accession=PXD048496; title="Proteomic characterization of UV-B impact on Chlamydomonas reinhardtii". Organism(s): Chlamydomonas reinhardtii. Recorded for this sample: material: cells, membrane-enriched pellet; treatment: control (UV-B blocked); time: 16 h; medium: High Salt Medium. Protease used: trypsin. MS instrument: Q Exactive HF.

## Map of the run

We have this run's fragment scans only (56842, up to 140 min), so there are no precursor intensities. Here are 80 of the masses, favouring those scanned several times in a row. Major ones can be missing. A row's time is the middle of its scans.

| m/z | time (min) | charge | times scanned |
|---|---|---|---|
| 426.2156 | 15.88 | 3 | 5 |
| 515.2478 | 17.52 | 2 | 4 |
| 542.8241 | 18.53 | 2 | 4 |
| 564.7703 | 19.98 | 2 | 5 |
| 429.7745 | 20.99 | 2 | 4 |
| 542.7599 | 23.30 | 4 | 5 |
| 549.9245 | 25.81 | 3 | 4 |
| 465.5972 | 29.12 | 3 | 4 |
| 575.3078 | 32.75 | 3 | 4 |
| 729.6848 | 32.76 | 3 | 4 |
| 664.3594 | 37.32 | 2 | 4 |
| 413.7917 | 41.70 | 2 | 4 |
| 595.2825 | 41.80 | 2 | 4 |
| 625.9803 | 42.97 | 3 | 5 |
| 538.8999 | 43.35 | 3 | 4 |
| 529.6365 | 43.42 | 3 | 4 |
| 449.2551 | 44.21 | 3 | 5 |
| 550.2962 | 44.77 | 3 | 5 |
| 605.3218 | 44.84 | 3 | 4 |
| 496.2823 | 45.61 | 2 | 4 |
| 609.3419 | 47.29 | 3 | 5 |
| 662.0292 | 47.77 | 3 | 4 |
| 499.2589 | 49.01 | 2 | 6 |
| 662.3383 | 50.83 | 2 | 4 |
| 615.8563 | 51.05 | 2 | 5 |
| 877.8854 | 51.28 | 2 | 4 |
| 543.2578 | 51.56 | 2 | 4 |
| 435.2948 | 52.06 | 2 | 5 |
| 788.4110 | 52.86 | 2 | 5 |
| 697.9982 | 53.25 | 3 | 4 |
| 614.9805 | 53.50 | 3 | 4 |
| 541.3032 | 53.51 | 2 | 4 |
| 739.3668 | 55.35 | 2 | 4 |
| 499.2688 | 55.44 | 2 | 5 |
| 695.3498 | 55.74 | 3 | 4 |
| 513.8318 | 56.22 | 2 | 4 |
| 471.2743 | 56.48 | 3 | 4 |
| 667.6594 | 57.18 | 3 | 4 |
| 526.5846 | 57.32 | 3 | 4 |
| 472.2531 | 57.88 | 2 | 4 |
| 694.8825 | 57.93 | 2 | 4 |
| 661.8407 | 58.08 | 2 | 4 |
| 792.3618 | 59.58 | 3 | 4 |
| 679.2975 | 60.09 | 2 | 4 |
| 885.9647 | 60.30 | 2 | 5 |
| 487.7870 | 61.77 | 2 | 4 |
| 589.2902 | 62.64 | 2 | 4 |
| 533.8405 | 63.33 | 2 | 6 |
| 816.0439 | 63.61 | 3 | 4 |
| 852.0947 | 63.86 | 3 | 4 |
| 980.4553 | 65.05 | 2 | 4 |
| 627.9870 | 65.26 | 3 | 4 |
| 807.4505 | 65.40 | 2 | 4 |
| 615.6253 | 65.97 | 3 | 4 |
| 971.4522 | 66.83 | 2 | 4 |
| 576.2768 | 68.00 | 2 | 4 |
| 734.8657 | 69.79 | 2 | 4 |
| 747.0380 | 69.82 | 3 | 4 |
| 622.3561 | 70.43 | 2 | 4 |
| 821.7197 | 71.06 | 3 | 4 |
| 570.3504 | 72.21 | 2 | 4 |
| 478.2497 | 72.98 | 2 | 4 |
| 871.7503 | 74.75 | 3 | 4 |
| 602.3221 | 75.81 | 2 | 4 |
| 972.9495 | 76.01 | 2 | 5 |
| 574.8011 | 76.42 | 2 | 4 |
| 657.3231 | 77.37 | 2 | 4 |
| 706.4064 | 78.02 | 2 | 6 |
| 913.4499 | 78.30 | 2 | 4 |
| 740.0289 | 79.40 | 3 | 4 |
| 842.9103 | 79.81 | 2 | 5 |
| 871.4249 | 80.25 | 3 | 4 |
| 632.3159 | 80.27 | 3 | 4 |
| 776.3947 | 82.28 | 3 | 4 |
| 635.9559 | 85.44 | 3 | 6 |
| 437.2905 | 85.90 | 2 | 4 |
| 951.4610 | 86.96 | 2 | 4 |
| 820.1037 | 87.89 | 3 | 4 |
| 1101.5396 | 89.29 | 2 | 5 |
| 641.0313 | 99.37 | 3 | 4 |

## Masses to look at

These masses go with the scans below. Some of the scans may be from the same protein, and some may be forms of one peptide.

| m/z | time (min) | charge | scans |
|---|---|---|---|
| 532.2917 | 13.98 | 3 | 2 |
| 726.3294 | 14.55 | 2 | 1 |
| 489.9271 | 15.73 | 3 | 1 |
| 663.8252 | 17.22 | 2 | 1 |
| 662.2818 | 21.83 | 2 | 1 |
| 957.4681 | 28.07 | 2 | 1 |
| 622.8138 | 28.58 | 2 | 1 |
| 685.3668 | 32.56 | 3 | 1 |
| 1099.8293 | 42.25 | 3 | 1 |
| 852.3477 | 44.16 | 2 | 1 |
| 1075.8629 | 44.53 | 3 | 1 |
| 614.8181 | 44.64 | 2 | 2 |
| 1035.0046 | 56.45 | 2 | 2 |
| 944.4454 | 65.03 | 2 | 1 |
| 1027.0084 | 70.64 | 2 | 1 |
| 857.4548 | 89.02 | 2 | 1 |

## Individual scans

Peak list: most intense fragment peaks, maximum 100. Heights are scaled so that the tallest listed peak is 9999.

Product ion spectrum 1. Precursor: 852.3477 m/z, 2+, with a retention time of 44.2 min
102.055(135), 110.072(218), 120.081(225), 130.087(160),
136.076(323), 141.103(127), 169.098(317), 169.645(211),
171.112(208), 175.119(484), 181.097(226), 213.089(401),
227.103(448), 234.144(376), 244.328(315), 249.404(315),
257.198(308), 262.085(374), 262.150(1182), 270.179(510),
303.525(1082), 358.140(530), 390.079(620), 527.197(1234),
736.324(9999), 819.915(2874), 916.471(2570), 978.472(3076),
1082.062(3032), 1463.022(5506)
Sequence: GGM[Oxidation]TFDDLDPDFDSR
Chance of being right: 0.90
Ions assigned:
- Imm-F, 120.081
- y1, 175.119
- b3, 262.085
- y2, 262.150
- y6, 736.324

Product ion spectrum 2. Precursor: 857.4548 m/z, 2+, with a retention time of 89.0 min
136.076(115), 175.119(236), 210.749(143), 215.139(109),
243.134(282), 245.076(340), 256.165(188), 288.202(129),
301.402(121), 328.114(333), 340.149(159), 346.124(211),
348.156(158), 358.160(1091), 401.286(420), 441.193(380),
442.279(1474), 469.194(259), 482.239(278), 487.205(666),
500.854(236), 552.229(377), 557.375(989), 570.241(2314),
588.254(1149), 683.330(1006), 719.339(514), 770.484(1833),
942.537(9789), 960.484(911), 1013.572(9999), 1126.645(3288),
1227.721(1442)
Sequence: [Formyl]-TLDETLAGDNVGVLLR
Chance of being right: 0.80
Ions assigned:
- y1, 175.119
- a2, 215.139
- b2, 243.134
- internal-DE, 245.076
- internal-VGV, 256.165
- y2, 288.202
- internal-DET-H2O, 328.114
- b3-H2O, 340.149
- internal-DET, 346.124
- b3, 358.160
- y3, 401.286
- b4-H2O, 469.194
- b4, 487.205
- y5, 557.375
- b5-H2O, 570.241
- b5, 588.254
- b6-H2O, 683.330
- y7, 770.484
- y9, 942.537
- y10, 1013.572
- y11, 1126.645

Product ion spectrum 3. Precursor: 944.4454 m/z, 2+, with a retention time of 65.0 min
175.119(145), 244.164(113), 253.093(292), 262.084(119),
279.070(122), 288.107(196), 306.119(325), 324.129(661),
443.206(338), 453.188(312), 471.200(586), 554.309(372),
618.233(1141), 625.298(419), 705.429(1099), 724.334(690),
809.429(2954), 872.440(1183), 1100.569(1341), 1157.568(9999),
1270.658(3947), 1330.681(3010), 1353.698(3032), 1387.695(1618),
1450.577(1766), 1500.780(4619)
Sequence: [Formyl]-HSAFM[Oxidation]IGYQPQFYVR
Chance of being right: 0.90
Ions assigned:
- y1, 175.119
- b2, 253.093
- b3-H2O, 306.119
- b3, 324.129
- a4, 443.206
- b4-H2O, 453.188
- b4, 471.200
- b5, 618.233
- y6, 809.429
- y9, 1157.568
- y10, 1270.658
- y11-CH4SO, 1353.698

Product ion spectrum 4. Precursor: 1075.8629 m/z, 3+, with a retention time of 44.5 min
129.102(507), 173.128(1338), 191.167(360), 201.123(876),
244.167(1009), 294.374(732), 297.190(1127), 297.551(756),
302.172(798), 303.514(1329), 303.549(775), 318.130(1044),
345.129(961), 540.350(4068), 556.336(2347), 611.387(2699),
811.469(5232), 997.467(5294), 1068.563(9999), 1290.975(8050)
Sequence: TVTESGPELITSLGGDSGAGEAGAGAEAEAPAKPK
Chance of being right: 0.60
Ions assigned:
- y1-H2O, 129.102
- a2, 173.128
- b2, 201.123
- y2, 244.167
- internal-PAK, 297.190
- b3, 302.172
- internal-TES, 318.130
- y5, 540.350
- y6, 611.387
- y8, 811.469
- y23-NH3++, 997.467
- y11, 1068.563

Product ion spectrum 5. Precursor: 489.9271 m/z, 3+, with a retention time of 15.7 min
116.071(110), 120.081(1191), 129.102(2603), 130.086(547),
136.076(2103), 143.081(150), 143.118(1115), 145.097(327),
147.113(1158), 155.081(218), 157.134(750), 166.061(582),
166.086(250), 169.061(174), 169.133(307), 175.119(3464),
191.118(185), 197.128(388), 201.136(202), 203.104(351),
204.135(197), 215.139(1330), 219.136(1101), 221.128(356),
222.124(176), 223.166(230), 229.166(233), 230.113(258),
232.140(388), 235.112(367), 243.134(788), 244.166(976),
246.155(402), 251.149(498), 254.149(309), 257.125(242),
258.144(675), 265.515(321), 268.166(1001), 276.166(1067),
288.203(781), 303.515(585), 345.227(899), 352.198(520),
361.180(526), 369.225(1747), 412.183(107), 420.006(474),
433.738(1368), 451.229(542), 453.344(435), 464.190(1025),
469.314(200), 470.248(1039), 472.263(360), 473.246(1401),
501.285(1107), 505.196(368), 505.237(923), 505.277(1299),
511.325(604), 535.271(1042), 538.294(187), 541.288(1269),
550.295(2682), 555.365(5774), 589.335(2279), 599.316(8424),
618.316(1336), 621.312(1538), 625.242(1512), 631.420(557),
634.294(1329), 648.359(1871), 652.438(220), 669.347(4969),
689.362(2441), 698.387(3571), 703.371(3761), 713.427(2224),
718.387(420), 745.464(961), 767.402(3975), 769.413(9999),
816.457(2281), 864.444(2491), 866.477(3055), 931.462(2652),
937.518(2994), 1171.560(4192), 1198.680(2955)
Sequence: RGGAAGAGAEDPLLGR
Chance of being right: 0.99
Ions assigned:
- y1, 175.119
- y2, 232.140
- internal-GGAA, 257.125
- y3, 345.227
- b6, 470.248
- b7, 541.288
- y5, 555.365
- y13++, 599.316
- b9, 669.347

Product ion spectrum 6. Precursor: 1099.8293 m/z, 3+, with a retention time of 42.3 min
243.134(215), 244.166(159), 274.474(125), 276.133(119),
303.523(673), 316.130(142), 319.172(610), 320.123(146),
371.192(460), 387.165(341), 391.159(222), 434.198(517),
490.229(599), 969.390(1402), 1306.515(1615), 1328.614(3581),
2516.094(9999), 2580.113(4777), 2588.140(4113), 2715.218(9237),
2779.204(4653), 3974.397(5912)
Sequence: LEQFGAAGGGVLGESERAEDQEGAM[Oxidation]ELDDSGR picked at isotope +1
Chance of being right: 0.60
Ions assigned:
- b2, 243.134
- internal-FGA, 276.133
- y3, 319.172
- b3, 371.192
- y4, 434.198
- y12-NH3, 1306.515
- y25, 2580.113
- y28-CH4SO, 2715.218
- y28, 2779.204

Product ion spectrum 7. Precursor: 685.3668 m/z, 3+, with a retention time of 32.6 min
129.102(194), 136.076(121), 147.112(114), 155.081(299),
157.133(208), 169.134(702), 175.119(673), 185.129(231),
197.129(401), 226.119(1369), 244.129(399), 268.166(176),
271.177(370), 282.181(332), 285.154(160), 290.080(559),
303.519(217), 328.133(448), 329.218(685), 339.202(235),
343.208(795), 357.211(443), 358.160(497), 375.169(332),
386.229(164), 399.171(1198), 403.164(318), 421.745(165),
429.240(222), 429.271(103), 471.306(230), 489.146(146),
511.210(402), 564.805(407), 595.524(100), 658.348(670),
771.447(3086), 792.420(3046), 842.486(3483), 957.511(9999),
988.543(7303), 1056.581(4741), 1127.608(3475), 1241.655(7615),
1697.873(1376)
Sequence: ATAIIEDVNAVDAGATAKPAR
Chance of being right: 0.99
Ions assigned:
- b2-H2O, 155.081
- internal-AI-CO, 157.133
- y1, 175.119
- internal-AI, 185.129
- b3-H2O, 226.119
- b3, 244.129
- internal-VNA, 285.154
- a4, 329.218
- b4-H2O, 339.202
- y3, 343.208
- b4, 357.211
- internal-IED, 358.160
- y8++, 386.229
- y9++, 421.745
- y4, 471.306
- y8, 771.447
- y9, 842.486
- y10, 957.511
- y11, 1056.581
- y12, 1127.608
- y13, 1241.655
- y17, 1697.873

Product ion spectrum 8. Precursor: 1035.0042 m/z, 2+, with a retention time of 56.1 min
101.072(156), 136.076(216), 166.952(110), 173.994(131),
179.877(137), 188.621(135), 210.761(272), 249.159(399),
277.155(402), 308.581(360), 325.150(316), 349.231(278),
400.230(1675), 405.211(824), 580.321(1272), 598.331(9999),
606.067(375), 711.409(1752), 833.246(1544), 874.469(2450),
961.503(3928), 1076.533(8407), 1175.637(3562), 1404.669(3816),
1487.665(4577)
Sequence: IYQLM[Oxidation]DNVDSYIPTPQR
Chance of being right: 0.99
Ions assigned:
- Imm-Q, 101.072
- Imm-Y, 136.076
- a2, 249.159
- b2, 277.155
- y3, 400.230
- b3, 405.211
- y5-H2O, 580.321
- y5, 598.331
- y6, 711.409
- y7, 874.469
- y8, 961.503
- y9, 1076.533
- y12, 1404.669

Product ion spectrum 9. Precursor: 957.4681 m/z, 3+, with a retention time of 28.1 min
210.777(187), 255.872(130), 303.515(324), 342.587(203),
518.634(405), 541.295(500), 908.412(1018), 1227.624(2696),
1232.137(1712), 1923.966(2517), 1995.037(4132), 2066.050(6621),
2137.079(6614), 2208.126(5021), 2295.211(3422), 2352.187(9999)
Sequence: VSDDTGSAAAAAAAATASDSTPTPVAPSRPR picked at isotope +1
Chance of being right: 0.60
Ions assigned:
- y20, 1923.966
- y21, 1995.037
- y22, 2066.050
- y23, 2137.079
- y24, 2208.126
- y25, 2295.211
- y26, 2352.187

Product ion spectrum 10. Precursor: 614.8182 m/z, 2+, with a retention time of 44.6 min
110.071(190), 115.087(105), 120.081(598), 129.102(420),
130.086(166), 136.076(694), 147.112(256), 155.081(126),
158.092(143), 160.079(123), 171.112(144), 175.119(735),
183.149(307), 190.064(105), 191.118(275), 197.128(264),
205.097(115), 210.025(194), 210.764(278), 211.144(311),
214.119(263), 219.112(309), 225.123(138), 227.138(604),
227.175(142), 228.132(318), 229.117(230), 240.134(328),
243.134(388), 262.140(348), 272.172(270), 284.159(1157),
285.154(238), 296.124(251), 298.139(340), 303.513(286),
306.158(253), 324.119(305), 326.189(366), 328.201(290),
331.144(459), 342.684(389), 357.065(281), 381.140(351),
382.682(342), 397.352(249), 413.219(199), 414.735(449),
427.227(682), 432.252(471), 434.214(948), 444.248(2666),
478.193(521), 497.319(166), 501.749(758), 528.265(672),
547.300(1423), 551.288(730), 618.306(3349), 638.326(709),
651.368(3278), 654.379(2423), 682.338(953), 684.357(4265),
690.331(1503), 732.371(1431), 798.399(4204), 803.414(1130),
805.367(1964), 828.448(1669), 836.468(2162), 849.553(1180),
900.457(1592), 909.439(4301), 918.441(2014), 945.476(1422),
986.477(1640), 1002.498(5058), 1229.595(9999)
Sequence: [Formyl]-VVGFNHIQMR
Chance of being right: 0.85
Ions assigned:
- Imm-H, 110.071
- Imm-F, 120.081
- y1-NH3, 158.092
- y1, 175.119
- b2, 227.138
- b3, 284.159
- y2, 306.158
- y5++, 342.684
- b4-H2O, 413.219
- y3, 434.214
- y8++, 501.749
- y4, 547.300
- y9++, 551.288
- b6, 682.338
- y5, 684.357
- y6, 798.399
- y7, 945.476
- y8, 1002.498

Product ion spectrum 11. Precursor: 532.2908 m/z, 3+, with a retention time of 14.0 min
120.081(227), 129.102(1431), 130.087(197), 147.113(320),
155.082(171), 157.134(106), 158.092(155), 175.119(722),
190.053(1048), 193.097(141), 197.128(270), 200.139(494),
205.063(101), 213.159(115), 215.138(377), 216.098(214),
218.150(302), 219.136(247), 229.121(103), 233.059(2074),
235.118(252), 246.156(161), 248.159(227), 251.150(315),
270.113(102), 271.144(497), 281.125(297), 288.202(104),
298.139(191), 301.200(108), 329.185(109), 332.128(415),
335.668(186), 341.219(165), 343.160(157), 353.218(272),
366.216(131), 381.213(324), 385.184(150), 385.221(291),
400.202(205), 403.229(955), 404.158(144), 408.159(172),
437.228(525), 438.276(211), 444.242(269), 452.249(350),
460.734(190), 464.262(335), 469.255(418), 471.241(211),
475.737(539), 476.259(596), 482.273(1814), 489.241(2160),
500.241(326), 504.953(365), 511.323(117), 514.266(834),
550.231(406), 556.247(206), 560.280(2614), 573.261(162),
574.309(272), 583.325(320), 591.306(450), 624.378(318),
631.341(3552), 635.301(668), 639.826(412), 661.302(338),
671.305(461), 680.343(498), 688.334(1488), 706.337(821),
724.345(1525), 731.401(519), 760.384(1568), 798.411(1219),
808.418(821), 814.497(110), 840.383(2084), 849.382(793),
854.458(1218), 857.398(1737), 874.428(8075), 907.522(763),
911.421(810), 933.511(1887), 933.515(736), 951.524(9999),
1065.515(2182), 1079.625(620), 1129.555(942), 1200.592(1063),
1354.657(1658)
Sequence: [Formyl]-GM[Oxidation]VIAKPGTITPHTK
Chance of being right: 0.85
Ions assigned:
- y1-H2O, 129.102
- y1-NH3, 130.087
- y1, 147.113
- a2, 205.063
- b2, 233.059
- y2, 248.159
- b3, 332.128
- b4-CH4SO, 381.213
- y3, 385.221
- b5-CH4SO, 452.249
- y4-H2O, 464.262
- y9++, 476.259
- y4, 482.273
- y5, 583.325
- b8, 798.411
- y8, 854.458
- y9-H2O, 933.515
- y9, 951.524
- y10, 1079.625

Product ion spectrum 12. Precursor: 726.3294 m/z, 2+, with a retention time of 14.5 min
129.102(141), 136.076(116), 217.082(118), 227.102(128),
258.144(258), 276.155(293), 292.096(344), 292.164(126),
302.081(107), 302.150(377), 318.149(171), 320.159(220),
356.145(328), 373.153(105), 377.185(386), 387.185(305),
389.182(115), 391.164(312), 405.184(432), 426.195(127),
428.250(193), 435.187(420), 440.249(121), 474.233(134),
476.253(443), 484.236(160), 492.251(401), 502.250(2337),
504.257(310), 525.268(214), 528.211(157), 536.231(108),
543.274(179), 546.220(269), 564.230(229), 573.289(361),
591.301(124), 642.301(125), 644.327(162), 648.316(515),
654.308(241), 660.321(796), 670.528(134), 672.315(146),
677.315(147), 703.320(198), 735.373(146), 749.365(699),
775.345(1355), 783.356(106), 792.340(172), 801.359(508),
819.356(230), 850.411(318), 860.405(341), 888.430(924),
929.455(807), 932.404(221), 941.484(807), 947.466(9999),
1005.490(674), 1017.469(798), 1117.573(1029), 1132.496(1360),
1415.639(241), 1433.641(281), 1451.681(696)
Sequence: [Formyl]-KYDEIDSAPEEK
Chance of being right: 0.75
Runners-up: K[Formyl]YDEIDSAPEEK (0.10)
Ions assigned (best match):
- a1, 129.102
- Imm-Y, 136.076
- y2-H2O, 258.144
- y2, 276.155
- a2, 292.164
- b2-H2O, 302.150
- b2, 320.159
- internal-PEE, 356.145
- y3-H2O, 387.185
- b3, 435.187
- y4-H2O, 484.236
- y4, 502.250
- a4, 536.231
- b4-H2O, 546.220
- b4, 564.230
- y5, 573.289
- y6-H2O, 642.301
- y6, 660.321
- b5, 677.315
- y7, 775.345
- b6, 792.340
- y8, 888.430
- b8-H2O, 932.404
- y9, 1017.469
- y10, 1132.496

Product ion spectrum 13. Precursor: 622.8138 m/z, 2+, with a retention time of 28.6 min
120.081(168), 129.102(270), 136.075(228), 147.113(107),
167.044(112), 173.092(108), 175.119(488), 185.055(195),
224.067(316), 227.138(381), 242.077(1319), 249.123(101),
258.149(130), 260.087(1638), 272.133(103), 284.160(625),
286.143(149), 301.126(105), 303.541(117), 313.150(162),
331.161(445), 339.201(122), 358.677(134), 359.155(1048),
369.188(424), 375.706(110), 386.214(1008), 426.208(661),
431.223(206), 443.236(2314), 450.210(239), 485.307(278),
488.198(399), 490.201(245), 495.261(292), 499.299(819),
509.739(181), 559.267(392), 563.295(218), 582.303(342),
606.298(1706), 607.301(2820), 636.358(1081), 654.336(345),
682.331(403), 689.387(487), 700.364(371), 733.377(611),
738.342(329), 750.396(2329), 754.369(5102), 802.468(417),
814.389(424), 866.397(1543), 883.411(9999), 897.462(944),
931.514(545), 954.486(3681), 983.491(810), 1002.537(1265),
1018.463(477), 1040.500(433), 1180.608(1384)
Sequence: [Formyl]-VVGFNHIQM[Oxidation]R
Chance of being right: 0.40
Ions assigned:
- Imm-F, 120.081
- y1, 175.119
- b2, 227.138
- b3, 284.160
- y3-CH4SO, 386.214
- b4, 431.223
- y3, 450.210
- y4-CH4SO, 499.299
- y8++, 509.739
- y4, 563.295
- y5-CH4SO, 636.358
- a6, 654.336
- b6, 682.331
- y5, 700.364
- y6-CH4SO, 750.396
- y6, 814.389
- y7-CH4SO, 897.462
- y8-CH4SO, 954.486

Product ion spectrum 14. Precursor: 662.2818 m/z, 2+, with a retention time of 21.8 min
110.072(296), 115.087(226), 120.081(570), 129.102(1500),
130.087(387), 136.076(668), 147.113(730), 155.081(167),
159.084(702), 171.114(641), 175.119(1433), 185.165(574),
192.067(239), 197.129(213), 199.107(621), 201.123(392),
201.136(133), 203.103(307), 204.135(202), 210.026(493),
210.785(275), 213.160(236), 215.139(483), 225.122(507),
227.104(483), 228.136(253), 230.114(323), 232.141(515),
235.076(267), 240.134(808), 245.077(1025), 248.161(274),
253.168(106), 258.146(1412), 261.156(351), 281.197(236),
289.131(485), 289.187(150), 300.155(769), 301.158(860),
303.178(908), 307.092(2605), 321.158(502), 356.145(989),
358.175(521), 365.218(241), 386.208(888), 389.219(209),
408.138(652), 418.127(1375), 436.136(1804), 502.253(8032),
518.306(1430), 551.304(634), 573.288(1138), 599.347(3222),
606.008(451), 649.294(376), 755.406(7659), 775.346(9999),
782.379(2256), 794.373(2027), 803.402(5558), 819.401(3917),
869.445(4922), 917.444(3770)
Sequence: [Formyl]-YDEIDSAPEEK
Chance of being right: 0.85
Ions assigned:
- y1-H2O, 129.102
- y1-NH3, 130.087
- Imm-Y, 136.076
- y1, 147.113
- b1, 192.067
- y2-H2O, 258.146
- b2, 307.092
- internal-PEE, 356.145
- a3, 408.138
- b3-H2O, 418.127
- b3, 436.136
- y4, 502.253
- y5, 573.288
- y7, 775.346

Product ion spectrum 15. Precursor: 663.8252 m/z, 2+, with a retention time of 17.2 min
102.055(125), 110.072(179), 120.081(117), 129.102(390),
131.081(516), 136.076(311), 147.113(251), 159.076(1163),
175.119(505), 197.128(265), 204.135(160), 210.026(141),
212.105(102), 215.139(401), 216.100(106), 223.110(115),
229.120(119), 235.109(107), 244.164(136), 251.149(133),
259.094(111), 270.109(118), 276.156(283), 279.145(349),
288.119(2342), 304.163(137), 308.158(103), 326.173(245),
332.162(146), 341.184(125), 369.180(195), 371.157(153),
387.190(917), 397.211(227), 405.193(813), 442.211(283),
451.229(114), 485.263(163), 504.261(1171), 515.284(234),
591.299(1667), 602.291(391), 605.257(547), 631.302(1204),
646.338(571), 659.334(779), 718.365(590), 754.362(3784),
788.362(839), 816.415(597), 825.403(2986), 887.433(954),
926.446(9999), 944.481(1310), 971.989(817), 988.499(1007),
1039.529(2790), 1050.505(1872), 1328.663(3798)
Sequence: no confident match

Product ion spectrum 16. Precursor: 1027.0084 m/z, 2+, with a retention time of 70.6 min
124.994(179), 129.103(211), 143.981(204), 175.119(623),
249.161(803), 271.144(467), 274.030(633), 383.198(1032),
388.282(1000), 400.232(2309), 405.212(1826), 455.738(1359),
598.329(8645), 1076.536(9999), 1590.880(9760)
Compared with scan 8, the neutral mass is about 15.99 Da lighter. The peaks in common include scan 8's b3, y3, y5 and y9.
Sequence: IYQLMDNVDSYIPTPQR
Chance of being right: 0.90
Ions assigned:
- y1, 175.119
- a2, 249.161
- y3-NH3, 383.198
- y3, 400.232
- b3, 405.212
- y5, 598.329
- y9, 1076.536

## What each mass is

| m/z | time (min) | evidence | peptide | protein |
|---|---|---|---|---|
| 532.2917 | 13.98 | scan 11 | [Formyl]-GM[Oxidation]VIAKPGTITPHTK | tufA |
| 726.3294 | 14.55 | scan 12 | [Formyl]-KYDEIDSAPEEK (site uncertain) | tufA |
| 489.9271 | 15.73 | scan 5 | RGGAAGAGAEDPLLGR | NusG-like N-terminal domain-containing protein (A0A2K3DPV0) |
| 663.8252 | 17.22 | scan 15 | unknown | - |
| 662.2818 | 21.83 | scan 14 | [Formyl]-YDEIDSAPEEK | tufA |
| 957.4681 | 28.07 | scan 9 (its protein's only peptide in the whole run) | VSDDTGSAAAAAAAATASDSTPTPVAPSRPR picked at isotope +1 (uncertain) | 5'-3' exonuclease domain-containing protein (A0A2K3DZQ4), if the peptide is right (rests on one peptide) |
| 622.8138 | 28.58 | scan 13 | [Formyl]-VVGFNHIQM[Oxidation]R (only a guess) | tufA, if the peptide is right |
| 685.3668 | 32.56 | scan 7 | ATAIIEDVNAVDAGATAKPAR | NusG-like N-terminal domain-containing protein (A0A2K3DPV0) |
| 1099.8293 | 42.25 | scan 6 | LEQFGAAGGGVLGESERAEDQEGAM[Oxidation]ELDDSGR picked at isotope +1 (uncertain) | NusG-like N-terminal domain-containing protein (A0A2K3DPV0), if the peptide is right |
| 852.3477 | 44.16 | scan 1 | GGM[Oxidation]TFDDLDPDFDSR | NusG-like N-terminal domain-containing protein (A0A2K3DPV0) |
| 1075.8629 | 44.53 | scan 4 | TVTESGPELITSLGGDSGAGEAGAGAEAEAPAKPK (uncertain) | NusG-like N-terminal domain-containing protein (A0A2K3DPV0), if the peptide is right |
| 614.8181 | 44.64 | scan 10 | [Formyl]-VVGFNHIQMR | tufA |
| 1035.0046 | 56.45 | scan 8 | IYQLM[Oxidation]DNVDSYIPTPQR | tufA |
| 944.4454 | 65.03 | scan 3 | [Formyl]-HSAFM[Oxidation]IGYQPQFYVR | tufA |
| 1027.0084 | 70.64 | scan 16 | IYQLMDNVDSYIPTPQR | tufA |
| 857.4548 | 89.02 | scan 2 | [Formyl]-TLDETLAGDNVGVLLR (uncertain) | tufA, if the peptide is right |

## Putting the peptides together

- Scans 1, 5 and 7: 3 peptides of NusG-like N-terminal domain-containing protein (CHLRE_06g284550v5, A0A2K3DPV0). These scans cover residues 21-41 and 737-767 of its 1093 residues. Scans 4 and 6 may belong here too.
- Scans 3, 8, 10, 11, 12, 14 and 16: 6 peptides of Elongation factor Tu, chloroplastic (tufA, P17746). These scans cover residues 46-57, 199-215, 300-314, 330-344 and 352-361 of its 418 residues. Scans 2 and 13 may belong here too.